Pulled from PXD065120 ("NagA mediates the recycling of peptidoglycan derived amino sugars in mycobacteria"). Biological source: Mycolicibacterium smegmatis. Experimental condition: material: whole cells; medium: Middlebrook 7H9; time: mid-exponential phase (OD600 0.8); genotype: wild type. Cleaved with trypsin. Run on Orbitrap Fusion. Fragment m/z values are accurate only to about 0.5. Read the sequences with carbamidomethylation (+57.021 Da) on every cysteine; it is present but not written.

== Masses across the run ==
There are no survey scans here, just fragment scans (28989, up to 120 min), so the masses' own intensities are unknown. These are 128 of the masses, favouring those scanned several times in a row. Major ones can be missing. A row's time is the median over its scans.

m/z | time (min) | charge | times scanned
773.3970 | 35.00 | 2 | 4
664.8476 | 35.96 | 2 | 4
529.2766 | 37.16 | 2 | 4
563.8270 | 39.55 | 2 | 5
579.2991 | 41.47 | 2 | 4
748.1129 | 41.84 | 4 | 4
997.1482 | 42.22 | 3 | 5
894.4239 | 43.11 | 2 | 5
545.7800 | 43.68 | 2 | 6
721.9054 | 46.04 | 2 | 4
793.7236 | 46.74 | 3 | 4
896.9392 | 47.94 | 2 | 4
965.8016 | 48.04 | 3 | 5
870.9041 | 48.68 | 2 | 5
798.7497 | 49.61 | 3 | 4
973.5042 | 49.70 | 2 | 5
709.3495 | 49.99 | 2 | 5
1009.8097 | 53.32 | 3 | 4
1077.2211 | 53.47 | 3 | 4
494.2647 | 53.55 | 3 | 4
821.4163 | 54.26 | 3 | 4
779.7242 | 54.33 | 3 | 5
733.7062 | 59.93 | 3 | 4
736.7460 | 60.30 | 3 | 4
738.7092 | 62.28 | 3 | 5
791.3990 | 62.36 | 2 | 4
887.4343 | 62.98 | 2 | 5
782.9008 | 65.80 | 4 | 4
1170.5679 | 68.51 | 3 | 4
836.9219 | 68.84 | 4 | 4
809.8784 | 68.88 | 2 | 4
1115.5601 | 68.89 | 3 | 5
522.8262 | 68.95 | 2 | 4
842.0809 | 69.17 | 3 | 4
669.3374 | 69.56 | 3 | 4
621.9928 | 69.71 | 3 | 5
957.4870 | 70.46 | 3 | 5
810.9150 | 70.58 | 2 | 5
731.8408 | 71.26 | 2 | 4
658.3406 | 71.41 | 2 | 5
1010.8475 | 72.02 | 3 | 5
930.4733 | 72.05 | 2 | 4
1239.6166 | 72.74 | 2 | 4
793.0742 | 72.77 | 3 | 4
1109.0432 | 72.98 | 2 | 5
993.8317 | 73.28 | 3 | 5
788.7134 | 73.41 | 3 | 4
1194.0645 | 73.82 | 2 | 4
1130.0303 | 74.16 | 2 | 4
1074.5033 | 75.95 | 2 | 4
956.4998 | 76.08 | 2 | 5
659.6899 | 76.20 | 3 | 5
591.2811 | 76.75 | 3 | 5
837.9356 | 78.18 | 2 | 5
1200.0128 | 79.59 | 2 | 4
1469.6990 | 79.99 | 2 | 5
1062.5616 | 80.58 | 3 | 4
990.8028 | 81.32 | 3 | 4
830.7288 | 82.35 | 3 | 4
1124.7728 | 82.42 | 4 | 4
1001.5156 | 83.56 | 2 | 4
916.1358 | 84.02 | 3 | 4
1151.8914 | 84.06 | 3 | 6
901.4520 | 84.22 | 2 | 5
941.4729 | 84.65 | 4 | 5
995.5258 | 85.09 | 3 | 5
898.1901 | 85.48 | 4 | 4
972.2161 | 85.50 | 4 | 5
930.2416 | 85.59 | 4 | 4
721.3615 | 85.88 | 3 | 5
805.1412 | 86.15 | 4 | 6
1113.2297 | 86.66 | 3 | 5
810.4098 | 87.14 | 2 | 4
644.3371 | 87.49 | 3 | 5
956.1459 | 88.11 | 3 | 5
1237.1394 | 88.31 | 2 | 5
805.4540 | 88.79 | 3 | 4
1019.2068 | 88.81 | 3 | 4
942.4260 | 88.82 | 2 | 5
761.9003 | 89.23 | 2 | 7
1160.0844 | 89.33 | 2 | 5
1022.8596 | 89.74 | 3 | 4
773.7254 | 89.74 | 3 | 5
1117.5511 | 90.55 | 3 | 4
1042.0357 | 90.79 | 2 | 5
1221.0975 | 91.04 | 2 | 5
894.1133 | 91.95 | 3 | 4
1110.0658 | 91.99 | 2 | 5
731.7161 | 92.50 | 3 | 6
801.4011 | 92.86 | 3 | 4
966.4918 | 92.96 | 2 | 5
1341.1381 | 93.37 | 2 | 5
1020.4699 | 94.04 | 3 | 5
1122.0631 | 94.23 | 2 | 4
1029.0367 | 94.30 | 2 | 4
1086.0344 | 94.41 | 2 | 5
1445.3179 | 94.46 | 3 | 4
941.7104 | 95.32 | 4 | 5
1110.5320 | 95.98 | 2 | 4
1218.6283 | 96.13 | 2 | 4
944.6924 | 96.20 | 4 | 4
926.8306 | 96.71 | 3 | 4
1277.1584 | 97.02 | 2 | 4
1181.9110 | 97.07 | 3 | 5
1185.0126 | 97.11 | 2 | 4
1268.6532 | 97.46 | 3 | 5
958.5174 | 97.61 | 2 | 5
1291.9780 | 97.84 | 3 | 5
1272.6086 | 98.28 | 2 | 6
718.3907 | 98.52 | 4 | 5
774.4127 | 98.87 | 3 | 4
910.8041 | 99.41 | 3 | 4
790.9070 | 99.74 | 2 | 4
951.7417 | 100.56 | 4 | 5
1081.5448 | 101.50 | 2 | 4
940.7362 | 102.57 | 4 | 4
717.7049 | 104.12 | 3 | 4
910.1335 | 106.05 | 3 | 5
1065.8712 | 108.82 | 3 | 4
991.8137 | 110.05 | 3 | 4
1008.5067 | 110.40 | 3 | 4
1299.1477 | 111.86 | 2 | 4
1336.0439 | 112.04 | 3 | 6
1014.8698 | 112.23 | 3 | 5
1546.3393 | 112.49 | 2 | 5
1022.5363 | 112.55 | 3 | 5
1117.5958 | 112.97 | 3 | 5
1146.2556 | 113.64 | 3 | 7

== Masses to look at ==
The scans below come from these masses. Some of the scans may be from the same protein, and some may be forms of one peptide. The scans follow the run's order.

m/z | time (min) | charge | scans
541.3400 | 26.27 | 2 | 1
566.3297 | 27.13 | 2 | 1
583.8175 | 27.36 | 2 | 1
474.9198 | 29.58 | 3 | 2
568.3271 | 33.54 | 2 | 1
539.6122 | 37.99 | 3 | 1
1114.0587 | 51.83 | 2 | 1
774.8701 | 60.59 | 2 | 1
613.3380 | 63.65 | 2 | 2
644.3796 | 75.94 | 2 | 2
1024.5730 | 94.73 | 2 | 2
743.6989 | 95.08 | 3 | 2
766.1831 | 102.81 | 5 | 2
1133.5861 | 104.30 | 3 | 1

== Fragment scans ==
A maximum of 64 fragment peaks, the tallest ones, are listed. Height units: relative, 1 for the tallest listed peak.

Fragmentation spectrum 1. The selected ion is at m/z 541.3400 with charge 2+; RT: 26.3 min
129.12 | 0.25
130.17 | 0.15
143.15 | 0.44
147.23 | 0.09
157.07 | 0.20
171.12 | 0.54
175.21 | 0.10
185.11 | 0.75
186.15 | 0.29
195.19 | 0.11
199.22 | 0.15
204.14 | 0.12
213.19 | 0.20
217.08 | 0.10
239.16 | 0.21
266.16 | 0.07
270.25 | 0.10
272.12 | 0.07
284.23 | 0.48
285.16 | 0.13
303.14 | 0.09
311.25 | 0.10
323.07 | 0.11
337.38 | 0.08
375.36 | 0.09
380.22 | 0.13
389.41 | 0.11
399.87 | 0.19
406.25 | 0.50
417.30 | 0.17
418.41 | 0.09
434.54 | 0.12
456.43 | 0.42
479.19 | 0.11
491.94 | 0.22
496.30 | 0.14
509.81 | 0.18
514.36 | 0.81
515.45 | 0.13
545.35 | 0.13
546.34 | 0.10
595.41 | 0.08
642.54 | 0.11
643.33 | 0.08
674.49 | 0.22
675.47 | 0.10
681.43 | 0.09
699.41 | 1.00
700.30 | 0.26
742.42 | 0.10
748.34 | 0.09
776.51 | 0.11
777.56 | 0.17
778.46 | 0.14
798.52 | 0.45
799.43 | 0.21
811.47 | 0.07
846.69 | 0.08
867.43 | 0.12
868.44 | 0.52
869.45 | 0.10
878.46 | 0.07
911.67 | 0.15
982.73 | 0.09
Match: VALVGKPNVGK
Estimated confidence: 99%
Protein: GTPase Der (engA, I7FF59)
Ions assigned: 129.12: y(1)-18; 143.15: a(2); 147.23: y(1); 171.12: b(2); 204.14: y(2); 266.16: b(3)-18; 284.23: b(3); 303.14: y(3); 399.87: y(8)^2; 417.30: y(4); 456.43: y(9)^2; 491.94: y(10)^2; 514.36: y(5); 515.45: y(5) 13C; 642.54: y(6); 699.41: y(7); 700.30: y(7) 13C; 798.52: y(8); 799.43: y(8) 13C; 878.46: b(9); 911.67: y(9); 982.73: y(10)

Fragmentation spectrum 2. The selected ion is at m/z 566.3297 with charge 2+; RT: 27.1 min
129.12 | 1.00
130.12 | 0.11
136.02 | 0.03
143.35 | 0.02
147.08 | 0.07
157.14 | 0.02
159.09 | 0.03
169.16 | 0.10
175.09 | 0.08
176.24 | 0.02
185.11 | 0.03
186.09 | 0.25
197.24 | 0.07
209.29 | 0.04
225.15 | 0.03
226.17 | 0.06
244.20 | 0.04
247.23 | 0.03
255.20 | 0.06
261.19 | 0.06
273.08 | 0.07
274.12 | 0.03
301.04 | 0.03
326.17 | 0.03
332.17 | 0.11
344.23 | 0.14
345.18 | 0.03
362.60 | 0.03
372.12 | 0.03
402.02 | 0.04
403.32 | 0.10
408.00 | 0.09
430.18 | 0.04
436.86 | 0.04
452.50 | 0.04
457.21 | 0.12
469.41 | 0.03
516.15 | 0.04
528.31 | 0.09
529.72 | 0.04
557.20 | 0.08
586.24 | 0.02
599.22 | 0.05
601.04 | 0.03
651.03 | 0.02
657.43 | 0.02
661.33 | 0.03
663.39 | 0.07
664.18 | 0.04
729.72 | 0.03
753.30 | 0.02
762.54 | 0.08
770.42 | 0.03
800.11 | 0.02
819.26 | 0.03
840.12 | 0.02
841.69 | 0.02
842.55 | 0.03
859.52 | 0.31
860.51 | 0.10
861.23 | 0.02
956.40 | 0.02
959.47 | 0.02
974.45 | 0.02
Match: SGKPVFLAANK
Estimated confidence: 99%
Protein: GTPase Der (engA, I7FF59)
Ions assigned: 129.12: y(1)-18; 147.08: y(1); 244.20: y(2)-17; 255.20: b(3)-18; 261.19: y(2); 273.08: b(3); 332.17: y(3); 403.32: y(4); 469.41: b(5); 557.20: parent-18^2; 663.39: y(6); 762.54: y(7); 842.55: y(8)-17; 859.52: y(8); 860.51: y(8) 13C

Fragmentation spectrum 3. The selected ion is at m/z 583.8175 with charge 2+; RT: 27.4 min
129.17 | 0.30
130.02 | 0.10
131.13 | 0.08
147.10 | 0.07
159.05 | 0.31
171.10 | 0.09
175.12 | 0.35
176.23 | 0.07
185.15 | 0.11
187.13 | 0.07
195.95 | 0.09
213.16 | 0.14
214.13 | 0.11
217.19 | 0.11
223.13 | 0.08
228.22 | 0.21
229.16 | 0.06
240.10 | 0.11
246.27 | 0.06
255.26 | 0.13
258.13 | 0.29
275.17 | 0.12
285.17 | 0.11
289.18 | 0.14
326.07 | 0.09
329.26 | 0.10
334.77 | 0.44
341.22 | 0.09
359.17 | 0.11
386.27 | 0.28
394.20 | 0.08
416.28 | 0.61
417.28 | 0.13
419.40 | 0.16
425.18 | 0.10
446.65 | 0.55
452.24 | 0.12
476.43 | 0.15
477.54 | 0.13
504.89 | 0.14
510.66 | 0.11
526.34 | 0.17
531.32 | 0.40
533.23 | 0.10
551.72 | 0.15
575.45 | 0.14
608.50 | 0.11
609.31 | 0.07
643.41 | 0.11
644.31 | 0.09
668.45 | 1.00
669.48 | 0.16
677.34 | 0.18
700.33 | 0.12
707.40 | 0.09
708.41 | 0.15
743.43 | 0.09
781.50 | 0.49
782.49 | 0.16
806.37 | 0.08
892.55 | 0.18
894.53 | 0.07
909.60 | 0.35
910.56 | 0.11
Match: TGVQIHDGLAR
Estimated confidence: 99%
Protein: Probable acetyl-CoA acetyltransferase (MSMEG_2207, A0QUH3)
Ions assigned: 159.05: b(2); 175.12: y(1); 228.22: y(2)-18; 240.10: b(3)-18; 246.27: y(2); 258.13: b(3); 334.77: y(6)^2; 341.22: y(3)-18; 359.17: y(3); 386.27: b(4); 416.28: y(4); 417.28: y(4) 13C; 504.89: y(9)^2; 531.32: y(5); 668.45: y(6); 669.48: y(6) 13C; 781.50: y(7); 782.49: y(7) 13C; 909.60: y(8); 910.56: y(8) 13C

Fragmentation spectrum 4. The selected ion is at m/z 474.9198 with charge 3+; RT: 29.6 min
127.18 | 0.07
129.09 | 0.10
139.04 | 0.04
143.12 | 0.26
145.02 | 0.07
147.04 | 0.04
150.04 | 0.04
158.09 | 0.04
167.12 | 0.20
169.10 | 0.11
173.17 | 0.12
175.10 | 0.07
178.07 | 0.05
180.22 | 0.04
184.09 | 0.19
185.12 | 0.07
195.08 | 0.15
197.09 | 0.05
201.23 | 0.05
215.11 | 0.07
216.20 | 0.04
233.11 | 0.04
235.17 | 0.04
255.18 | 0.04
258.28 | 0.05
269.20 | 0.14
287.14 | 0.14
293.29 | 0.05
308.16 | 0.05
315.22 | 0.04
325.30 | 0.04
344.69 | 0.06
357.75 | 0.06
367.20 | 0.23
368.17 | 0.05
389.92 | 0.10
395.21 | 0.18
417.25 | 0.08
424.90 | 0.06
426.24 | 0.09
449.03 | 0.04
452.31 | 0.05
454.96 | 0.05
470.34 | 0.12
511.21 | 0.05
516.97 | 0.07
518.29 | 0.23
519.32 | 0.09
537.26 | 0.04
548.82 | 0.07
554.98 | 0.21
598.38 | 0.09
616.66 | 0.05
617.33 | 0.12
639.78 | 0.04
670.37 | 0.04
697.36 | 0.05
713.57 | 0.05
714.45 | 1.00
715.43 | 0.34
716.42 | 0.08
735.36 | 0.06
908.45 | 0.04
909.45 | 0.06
Match: GSGISLGHPVGATGGR
Estimated confidence: 99%
Protein: Probable acetyl-CoA acetyltransferase (MSMEG_2207, A0QUH3)
Ions assigned: 145.02: b(2); 175.10: y(1); 184.09: b(3)-18; 215.11: y(2)-17; 315.22: b(4); 357.75: y(8)^2; 395.21: b(9)-18^2 or b(9)-17^2; 417.25: y(9)-18^2; 426.24: y(9)^2; 518.29: y(6); 519.32: y(6) 13C; 554.98: y(12)^2; 617.33: y(7); 697.36: y(8)-17; 714.45: y(8); 715.43: y(8) 13C; 908.45: y(10)

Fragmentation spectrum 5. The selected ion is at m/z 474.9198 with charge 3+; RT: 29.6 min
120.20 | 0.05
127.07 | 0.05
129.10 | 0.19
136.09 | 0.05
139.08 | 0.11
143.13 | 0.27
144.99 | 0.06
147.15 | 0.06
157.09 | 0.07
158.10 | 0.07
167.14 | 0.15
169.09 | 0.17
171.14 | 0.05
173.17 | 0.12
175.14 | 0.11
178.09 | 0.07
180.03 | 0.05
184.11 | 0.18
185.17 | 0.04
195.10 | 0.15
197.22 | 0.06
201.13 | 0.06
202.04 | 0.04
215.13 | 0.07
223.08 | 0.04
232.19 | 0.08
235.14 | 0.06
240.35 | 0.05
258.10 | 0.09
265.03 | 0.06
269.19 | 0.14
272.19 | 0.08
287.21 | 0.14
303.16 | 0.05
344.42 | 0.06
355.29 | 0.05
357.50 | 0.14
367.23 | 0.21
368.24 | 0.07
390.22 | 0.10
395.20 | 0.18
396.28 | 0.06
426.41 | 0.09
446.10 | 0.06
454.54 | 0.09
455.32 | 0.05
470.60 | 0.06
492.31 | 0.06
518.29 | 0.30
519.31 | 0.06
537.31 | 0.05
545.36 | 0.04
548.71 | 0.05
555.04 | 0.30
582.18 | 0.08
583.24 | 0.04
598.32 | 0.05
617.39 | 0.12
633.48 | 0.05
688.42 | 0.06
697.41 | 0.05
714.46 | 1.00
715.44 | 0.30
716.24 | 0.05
Same precursor as scan 4 and at about the same time. The peaks in common include that scan's y(1), y(6), y(7), y(8), y(9)^2 and y(12)^2.
Match: GSGISLGHPVGATGGR
Estimated confidence: 99%
Protein: Probable acetyl-CoA acetyltransferase (MSMEG_2207, A0QUH3)
Ions assigned: 127.07: b(2)-18; 157.09: y(1)-18; 175.14: y(1); 184.11: b(3)-18; 215.13: y(2)-17; 232.19: y(2); 272.19: y(3)-17; 355.29: b(8)^2; 390.22: y(4); 426.41: y(9)^2; 518.29: y(6); 519.31: y(6) 13C; 555.04: y(12)^2; 617.39: y(7); 714.46: y(8); 715.44: y(8) 13C

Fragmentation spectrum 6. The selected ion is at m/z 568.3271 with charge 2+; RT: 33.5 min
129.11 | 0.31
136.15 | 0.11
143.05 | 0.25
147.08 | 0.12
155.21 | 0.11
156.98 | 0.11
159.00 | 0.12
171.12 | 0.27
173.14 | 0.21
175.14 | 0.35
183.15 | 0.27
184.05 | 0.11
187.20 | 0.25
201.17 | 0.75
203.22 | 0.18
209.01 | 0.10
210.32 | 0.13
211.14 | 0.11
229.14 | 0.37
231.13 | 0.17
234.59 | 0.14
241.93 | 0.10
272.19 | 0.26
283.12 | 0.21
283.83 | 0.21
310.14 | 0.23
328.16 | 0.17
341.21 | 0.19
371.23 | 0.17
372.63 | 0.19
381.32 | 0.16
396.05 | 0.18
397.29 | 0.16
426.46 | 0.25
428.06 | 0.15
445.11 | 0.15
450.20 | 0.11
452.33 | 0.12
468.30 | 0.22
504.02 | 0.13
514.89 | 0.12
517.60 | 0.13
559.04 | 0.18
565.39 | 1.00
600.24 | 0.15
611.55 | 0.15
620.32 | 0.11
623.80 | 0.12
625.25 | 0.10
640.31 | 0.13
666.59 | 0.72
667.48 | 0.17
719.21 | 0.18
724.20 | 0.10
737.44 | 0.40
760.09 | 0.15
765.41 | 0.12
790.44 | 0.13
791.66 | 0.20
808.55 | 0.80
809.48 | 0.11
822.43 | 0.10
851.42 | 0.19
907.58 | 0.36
Match: EVVAATPPPVR
Estimated confidence: 99%
Protein: GTPase Der (engA, I7FF59)
Ions assigned: 175.14: y(1); 201.17: a(2); 229.14: b(2); 310.14: b(3)-18; 328.16: b(3); 371.23: y(3); 381.32: b(4)-18; 452.33: b(5)-18; 468.30: y(4); 504.02: y(10)^2; 565.39: y(5); 666.59: y(6); 667.48: y(6) 13C; 737.44: y(7); 765.41: b(8); 790.44: y(8)-18; 808.55: y(8); 809.48: y(8) 13C; 907.58: y(9)

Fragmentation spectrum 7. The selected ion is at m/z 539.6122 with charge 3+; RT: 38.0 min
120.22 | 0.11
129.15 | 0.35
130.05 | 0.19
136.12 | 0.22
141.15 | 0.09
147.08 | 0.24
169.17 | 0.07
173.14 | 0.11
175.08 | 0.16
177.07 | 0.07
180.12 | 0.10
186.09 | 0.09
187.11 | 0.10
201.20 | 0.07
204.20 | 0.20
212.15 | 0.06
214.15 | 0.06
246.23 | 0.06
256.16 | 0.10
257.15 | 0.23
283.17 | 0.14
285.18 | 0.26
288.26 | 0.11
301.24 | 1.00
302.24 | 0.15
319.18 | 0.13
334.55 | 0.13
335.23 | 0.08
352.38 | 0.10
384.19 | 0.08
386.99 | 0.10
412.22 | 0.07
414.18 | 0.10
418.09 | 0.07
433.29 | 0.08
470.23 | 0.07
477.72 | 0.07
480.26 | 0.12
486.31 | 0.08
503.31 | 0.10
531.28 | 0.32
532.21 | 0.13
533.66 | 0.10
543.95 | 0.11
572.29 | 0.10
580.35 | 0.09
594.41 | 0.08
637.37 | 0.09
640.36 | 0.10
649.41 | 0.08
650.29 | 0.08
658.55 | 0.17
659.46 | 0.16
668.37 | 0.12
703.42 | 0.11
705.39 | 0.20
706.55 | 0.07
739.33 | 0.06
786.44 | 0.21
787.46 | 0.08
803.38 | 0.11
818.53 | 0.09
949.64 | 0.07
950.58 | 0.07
Match: HFFVHYKDLEPGK
Estimated confidence: 99%
Protein: Inorganic pyrophosphatase (ppa, A0R597)
Ions assigned: 120.22: Imm-F; 129.15: y(1)-18; 136.12: Imm-Y; 147.08: y(1); 187.11: y(2)-17; 204.20: y(2); 283.17: y(3)-18; 285.18: b(2); 301.24: y(3); 412.22: y(4)-18; 414.18: b(3)-18; 480.26: b(7)^2; 503.31: a(4); 531.28: b(4); 532.21: b(4) 13C; 533.66: parent-18^3; 543.95: y(9)^2; 594.41: b(9)^2; 640.36: a(5) or y(6)-18; 668.37: b(5); 786.44: y(7); 787.46: y(7) 13C; 949.64: y(8)

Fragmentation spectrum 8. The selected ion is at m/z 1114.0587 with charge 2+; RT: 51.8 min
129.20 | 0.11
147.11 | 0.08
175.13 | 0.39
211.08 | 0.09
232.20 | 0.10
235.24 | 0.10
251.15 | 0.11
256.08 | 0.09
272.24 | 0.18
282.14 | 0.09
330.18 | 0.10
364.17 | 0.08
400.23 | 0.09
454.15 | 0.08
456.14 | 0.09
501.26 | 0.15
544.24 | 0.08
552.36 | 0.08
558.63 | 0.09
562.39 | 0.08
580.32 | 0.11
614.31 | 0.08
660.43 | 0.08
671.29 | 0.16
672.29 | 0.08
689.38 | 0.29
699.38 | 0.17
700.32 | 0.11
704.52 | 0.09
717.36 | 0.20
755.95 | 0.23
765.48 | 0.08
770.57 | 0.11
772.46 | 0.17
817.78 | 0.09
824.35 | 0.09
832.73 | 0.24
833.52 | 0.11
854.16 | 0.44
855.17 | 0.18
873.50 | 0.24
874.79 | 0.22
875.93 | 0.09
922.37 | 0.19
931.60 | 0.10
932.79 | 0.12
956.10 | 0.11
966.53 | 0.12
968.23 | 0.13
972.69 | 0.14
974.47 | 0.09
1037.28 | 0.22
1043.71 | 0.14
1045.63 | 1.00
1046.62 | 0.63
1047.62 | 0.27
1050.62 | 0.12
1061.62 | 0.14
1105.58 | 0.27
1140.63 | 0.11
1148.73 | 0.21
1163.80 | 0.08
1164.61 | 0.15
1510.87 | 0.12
Match: SYLDTHPGANQAVSTALTQPR
Estimated confidence: 99%
Protein: Haemophore haem-binding domain-containing protein (MSMEG_6579, A0R6K3)
Ions assigned: 175.13: y(1); 251.15: b(2); 272.24: y(2); 364.17: b(3); 400.23: y(3); 501.26: y(4); 552.36: a(5); 580.32: b(5); 614.31: y(5); 689.38: a(6); 699.38: b(6)-18; 717.36: b(6); 755.95: y(15)^2; 873.50: y(8); 932.79: y(18)^2; 972.69: y(9); 1043.71: y(10); 1510.87: y(15)

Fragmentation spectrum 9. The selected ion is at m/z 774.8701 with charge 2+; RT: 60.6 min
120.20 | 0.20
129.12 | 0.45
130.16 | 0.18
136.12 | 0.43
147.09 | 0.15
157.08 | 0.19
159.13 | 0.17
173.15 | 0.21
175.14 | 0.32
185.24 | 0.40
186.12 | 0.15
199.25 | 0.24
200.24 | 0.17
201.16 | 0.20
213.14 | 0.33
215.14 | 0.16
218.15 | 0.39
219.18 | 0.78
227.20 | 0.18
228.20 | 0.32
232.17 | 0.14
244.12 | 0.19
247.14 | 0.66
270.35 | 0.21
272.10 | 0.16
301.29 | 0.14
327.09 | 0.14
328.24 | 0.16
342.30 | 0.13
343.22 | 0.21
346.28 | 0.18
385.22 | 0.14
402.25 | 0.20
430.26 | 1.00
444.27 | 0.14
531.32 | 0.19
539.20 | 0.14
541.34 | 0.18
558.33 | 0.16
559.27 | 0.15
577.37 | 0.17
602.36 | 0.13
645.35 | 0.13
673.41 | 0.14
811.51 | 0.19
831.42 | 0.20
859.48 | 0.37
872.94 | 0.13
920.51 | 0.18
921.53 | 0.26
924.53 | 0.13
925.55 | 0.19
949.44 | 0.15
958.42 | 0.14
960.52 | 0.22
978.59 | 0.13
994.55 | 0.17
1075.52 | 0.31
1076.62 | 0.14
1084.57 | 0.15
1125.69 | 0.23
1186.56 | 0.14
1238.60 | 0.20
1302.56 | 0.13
Match: FVVQDTGGWEPDAK
Estimated confidence: 99%
Protein: GTPase Der (engA, I7FF59)
Ions assigned: 129.12: y(1)-18; 147.09: y(1); 159.13: Imm-W; 201.16: y(2)-17; 218.15: y(2); 219.18: a(2); 247.14: b(2); 328.24: b(3)-18; 346.28: b(3); 430.26: y(4); 541.34: y(5)-18; 559.27: y(5); 602.36: y(11)^2; 673.41: b(6)-17; 859.48: y(8); 960.52: y(9); 1075.52: y(10); 1076.62: y(10) 13C; 1186.56: y(11)-17; 1302.56: y(12)

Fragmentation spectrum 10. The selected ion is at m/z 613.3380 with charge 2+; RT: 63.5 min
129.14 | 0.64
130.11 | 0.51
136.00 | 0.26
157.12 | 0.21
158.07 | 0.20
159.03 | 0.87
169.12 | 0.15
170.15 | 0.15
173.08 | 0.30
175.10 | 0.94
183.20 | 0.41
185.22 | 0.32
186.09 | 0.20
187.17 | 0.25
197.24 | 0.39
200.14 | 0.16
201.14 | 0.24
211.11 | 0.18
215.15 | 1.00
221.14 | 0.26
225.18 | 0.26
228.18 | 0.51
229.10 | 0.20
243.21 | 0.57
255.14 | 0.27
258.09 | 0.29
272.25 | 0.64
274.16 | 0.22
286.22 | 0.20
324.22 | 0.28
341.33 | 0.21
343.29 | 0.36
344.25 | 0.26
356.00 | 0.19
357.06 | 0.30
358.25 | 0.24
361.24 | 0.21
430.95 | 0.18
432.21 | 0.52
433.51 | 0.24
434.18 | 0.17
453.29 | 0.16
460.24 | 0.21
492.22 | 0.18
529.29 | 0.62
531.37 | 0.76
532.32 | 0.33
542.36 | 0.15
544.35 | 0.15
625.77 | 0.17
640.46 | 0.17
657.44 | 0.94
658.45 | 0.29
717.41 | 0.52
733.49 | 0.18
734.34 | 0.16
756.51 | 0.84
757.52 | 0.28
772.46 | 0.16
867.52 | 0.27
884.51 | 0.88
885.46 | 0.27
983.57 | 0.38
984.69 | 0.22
Match: ELVQVQWAPR
Estimated confidence: 99%
Protein: GTPase Der (engA, I7FF59)
Ions assigned: 157.12: y(1)-18; 159.03: Imm-W; 175.10: y(1); 215.15: a(2); 225.18: b(2)-18; 243.21: b(2); 272.25: y(2); 324.22: b(3)-18; 343.29: y(3); 453.29: b(4)-17; 529.29: y(4); 657.44: y(5); 658.45: y(5) 13C; 756.51: y(6); 757.52: y(6) 13C; 867.52: y(7)-17; 884.51: y(7); 885.46: y(7) 13C; 983.57: y(8); 984.69: y(8) 13C

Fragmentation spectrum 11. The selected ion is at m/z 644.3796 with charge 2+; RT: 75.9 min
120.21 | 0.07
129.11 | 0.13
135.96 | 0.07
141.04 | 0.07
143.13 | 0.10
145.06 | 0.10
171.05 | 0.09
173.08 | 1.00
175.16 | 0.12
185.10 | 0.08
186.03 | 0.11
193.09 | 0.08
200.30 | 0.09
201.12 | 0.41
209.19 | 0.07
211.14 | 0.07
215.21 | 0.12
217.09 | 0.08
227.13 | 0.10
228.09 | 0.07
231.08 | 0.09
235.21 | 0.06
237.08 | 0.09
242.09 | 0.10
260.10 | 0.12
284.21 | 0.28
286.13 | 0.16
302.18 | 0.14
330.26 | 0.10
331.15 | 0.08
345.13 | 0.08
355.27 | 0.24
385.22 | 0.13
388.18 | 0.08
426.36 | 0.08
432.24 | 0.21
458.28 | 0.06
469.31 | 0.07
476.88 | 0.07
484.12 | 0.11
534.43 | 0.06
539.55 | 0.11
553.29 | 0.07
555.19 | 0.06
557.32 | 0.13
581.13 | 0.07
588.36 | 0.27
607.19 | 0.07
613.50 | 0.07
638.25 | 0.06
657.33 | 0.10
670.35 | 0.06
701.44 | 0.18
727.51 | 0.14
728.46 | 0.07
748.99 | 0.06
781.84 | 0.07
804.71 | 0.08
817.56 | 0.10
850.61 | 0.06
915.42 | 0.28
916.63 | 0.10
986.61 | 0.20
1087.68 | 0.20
Match: SLTAVDLGVTALK
Estimated confidence: 99%
Protein: Probable acetyl-CoA acetyltransferase (MSMEG_2207, A0QUH3)
Ions assigned: 129.11: y(1)-18; 173.08: a(2); 201.12: b(2); 242.09: y(2)-18; 260.10: y(2); 284.21: b(3)-18; 302.18: b(3); 345.13: a(4); 355.27: b(4)-18; 432.24: y(4); 458.28: y(9)^2; 588.36: y(6); 701.44: y(7); 915.42: y(9); 986.61: y(10); 1087.68: y(11)

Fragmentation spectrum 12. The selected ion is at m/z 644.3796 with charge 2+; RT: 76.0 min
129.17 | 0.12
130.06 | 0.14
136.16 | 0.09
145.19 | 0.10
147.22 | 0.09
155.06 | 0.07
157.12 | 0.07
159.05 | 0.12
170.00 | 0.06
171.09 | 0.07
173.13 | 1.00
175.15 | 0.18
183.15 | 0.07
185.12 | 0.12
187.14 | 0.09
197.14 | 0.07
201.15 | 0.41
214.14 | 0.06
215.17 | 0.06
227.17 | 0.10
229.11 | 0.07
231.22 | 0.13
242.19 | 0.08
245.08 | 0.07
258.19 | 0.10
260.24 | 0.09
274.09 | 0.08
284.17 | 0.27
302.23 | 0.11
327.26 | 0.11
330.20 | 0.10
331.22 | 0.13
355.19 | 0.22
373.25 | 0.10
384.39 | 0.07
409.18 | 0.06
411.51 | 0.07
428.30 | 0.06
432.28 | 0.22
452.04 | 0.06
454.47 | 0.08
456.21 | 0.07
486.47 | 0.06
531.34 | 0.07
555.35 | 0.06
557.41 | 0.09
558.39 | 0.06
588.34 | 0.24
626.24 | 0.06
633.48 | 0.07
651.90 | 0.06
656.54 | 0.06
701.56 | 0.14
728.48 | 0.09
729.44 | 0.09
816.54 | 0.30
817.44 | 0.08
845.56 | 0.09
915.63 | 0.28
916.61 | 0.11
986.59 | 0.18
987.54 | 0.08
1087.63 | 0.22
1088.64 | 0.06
The same precursor as scan 11 and at about the same time. Recurring here: scan 11's b(3), y(2), y(4), y(6), y(7), y(9), y(10) and y(11).
Match: SLTAVDLGVTALK
Estimated confidence: 99%
Protein: Probable acetyl-CoA acetyltransferase (MSMEG_2207, A0QUH3)
Ions assigned: 129.17: y(1)-18; 130.06: y(1)-17; 147.22: y(1); 173.13: a(2); 183.15: b(2)-18; 201.15: b(2); 242.19: y(2)-18; 260.24: y(2); 274.09: a(3); 284.17: b(3)-18; 302.23: b(3); 331.22: y(3); 355.19: b(4)-18; 373.25: b(4); 432.28: y(4); 531.34: y(5); 588.34: y(6); 701.56: y(7); 729.44: a(8); 816.54: y(8); 817.44: y(8) 13C; 915.63: y(9); 916.61: y(9) 13C; 986.59: y(10); 987.54: y(10) 13C; 1087.63: y(11); 1088.64: y(11) 13C

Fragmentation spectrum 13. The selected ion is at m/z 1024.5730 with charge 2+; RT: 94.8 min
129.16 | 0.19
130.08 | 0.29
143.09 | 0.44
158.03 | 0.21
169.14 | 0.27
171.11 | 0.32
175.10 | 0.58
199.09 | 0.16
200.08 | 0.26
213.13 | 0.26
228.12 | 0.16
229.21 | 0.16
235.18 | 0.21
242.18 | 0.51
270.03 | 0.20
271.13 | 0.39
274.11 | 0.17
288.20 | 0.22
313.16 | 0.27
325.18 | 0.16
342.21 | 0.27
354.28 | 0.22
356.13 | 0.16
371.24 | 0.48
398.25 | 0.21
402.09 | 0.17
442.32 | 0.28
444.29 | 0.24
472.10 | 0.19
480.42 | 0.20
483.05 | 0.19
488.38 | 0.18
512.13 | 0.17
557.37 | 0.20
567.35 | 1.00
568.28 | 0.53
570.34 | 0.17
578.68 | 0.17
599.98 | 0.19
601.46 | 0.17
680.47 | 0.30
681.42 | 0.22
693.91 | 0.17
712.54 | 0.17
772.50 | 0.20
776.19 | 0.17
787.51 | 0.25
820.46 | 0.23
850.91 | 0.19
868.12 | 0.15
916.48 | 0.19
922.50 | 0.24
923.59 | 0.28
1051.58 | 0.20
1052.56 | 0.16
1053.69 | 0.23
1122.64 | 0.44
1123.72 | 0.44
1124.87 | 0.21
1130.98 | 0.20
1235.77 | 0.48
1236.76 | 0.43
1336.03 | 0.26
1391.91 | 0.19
Match: AVAAQSEGVLAEEIIPVPVR
Estimated confidence: 99%
Protein: Probable acetyl-CoA acetyltransferase (MSMEG_2207, A0QUH3)
Ions assigned: 143.09: a(2); 158.03: y(1)-17; 171.11: b(2); 175.10: y(1); 242.18: b(3); 274.11: y(2); 313.16: b(4); 354.28: y(3)-17; 371.24: y(3); 567.35: y(5); 680.47: y(6); 922.50: y(8); 1051.58: y(9); 1052.56: y(9) 13C; 1122.64: y(10); 1235.77: y(11); 1236.76: y(11) 13C; 1391.91: y(13)

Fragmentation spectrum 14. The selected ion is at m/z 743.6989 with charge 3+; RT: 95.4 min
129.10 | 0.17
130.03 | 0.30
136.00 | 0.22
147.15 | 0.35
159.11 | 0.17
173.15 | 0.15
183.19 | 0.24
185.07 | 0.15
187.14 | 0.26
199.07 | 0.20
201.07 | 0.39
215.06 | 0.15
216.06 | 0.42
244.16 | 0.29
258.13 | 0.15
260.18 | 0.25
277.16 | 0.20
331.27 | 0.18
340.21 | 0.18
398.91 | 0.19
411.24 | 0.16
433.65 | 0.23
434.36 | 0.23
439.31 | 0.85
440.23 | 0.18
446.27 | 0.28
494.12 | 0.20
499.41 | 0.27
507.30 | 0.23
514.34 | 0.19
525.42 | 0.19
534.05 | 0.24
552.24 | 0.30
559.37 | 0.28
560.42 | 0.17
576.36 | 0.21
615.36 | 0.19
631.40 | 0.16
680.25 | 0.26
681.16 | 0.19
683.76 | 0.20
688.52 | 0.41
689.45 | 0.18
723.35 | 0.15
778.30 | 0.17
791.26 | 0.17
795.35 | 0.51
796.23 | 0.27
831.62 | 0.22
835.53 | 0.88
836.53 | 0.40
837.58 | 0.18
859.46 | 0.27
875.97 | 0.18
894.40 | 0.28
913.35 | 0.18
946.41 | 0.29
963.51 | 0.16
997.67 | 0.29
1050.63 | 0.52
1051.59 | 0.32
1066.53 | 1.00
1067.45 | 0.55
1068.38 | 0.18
Match: WDHIQDVGDISQFELDAIK
Estimated confidence: 99%
Protein: Inorganic pyrophosphatase (ppa, A0R597)
Ions assigned: 129.10: y(1)-18; 147.15: y(1); 159.11: Imm-W; 260.18: y(2); 331.27: y(3); 411.24: a(3); 439.31: b(3); 440.23: b(3) 13C; 446.27: y(4); 534.05: b(9)^2; 552.24: b(4); 559.37: y(5); 680.25: b(5); 688.52: y(6); 689.45: y(6) 13C; 778.30: b(6)-17; 795.35: b(6); 796.23: b(6) 13C; 835.53: y(7); 836.53: y(7) 13C; 894.40: b(7); 963.51: y(8); 1050.63: y(9); 1051.59: y(9) 13C; 1066.53: b(9); 1067.45: b(9) 13C

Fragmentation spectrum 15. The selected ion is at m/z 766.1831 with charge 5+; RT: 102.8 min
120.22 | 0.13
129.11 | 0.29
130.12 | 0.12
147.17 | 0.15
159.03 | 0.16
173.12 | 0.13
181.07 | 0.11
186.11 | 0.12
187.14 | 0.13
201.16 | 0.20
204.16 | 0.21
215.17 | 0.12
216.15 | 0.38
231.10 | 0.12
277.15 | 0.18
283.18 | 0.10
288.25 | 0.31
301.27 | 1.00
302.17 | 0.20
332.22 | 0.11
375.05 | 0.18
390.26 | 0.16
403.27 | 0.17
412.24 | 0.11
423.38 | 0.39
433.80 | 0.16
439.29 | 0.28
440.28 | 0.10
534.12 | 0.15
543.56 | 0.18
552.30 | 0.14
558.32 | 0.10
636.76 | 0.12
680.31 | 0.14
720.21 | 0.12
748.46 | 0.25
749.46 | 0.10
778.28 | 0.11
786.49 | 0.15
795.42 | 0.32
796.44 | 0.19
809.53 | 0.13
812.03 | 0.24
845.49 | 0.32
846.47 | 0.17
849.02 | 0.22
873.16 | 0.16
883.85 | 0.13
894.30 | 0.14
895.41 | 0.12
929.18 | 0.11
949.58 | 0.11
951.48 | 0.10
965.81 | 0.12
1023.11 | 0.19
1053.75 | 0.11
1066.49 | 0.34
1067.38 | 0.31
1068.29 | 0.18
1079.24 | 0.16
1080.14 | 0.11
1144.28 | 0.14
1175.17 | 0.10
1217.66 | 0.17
Compared with scan 14, the neutral mass is about 1597.80 Da heavier. Shared peaks include scan 14's b(3), b(4), b(5), b(6), b(9) and y(1).
Match: WDHIQDVGDISQFELDAIKHFFVHYKDLEPGK
Estimated confidence: 99%
Protein: Inorganic pyrophosphatase (ppa, A0R597)
Ions assigned: 120.22: Imm-F; 147.17: y(1); 187.14: y(2)-17; 204.16: y(2); 301.27: y(3); 412.24: y(4)-18; 439.29: b(3); 440.28: b(3) 13C; 552.30: b(4); 680.31: b(5); 786.49: y(7); 795.42: b(6); 796.44: b(6) 13C; 873.16: y(14)^2; 949.58: y(8); 951.48: b(8); 1066.49: b(9); 1079.24: y(18)^2

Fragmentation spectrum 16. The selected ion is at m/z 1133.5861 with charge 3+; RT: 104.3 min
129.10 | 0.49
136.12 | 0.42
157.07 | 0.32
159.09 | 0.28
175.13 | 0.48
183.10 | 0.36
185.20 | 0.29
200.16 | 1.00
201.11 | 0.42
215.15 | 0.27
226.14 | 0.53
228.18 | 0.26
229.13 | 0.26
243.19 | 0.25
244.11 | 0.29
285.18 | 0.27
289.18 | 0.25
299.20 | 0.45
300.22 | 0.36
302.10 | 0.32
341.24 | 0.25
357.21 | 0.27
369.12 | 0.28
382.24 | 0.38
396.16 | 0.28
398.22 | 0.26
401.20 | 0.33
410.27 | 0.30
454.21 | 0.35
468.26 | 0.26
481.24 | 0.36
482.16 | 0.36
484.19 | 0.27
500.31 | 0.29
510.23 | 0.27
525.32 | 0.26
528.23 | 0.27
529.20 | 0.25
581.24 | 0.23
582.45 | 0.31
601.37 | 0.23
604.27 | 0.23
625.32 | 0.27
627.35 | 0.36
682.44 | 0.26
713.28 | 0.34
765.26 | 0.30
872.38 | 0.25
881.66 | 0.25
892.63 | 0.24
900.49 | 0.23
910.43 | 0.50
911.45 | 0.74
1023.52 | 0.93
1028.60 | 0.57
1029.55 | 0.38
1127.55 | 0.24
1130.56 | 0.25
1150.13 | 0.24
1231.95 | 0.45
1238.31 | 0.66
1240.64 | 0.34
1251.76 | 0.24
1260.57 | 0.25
Match: AQVTVDGEVVGAIDPQPQGLLALVGVTHDDDAAK
Estimated confidence: 90%
Protein: D-aminoacyl-tRNA deacylase (dtd, A0R080)
Ions assigned: 129.10: y(1)-18; 200.16: b(2); 289.18: y(3); 299.20: b(3); 382.24: b(4)-18; 682.44: y(20)^3; 872.38: y(8); 910.43: y(18)^2 or y(27)^3; 1023.52: y(20)^2; 1028.60: y(10); 1029.55: y(10) 13C; 1127.55: y(11); 1240.64: y(12)

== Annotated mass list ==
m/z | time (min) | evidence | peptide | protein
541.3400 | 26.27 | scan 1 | VALVGKPNVGK | engA
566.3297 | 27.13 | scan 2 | SGKPVFLAANK | engA
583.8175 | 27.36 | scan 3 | TGVQIHDGLAR | Probable acetyl-CoA acetyltransferase (A0QUH3)
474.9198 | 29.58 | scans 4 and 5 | GSGISLGHPVGATGGR | Probable acetyl-CoA acetyltransferase (A0QUH3)
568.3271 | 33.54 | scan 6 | EVVAATPPPVR | engA
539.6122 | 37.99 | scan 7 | HFFVHYKDLEPGK | ppa
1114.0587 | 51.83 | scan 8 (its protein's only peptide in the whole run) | SYLDTHPGANQAVSTALTQPR | Haemophore haem-binding domain-containing protein (A0R6K3) (rests on one peptide)
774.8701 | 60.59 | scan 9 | FVVQDTGGWEPDAK | engA
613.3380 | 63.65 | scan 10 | ELVQVQWAPR | engA
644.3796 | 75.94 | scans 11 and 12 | SLTAVDLGVTALK | Probable acetyl-CoA acetyltransferase (A0QUH3)
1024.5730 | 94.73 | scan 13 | AVAAQSEGVLAEEIIPVPVR | Probable acetyl-CoA acetyltransferase (A0QUH3)
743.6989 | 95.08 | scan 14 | WDHIQDVGDISQFELDAIK | ppa
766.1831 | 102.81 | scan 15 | WDHIQDVGDISQFELDAIKHFFVHYKDLEPGK | ppa
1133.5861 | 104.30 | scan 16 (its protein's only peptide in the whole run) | AQVTVDGEVVGAIDPQPQGLLALVGVTHDDDAAK | dtd (rests on one peptide)

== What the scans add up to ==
- Scans 1, 2, 6, 9 and 10: 5 peptides of GTPase Der (engA, I7FF59). These scans cover residues 85-98, 142-152, 212-222, 348-357 and 397-407 of its 471 residues.
- Scans 3, 4, 5, 11, 12 and 13: 4 peptides of Probable acetyl-CoA acetyltransferase (MSMEG_2207, A0QUH3). These scans cover residues 25-37, 137-147, 192-211 and 353-368 of its 407 residues.
- Scans 7, 14 and 15: 3 peptides of Inorganic pyrophosphatase (ppa, A0R597). These scans cover residues 102-133 of its 162 residues.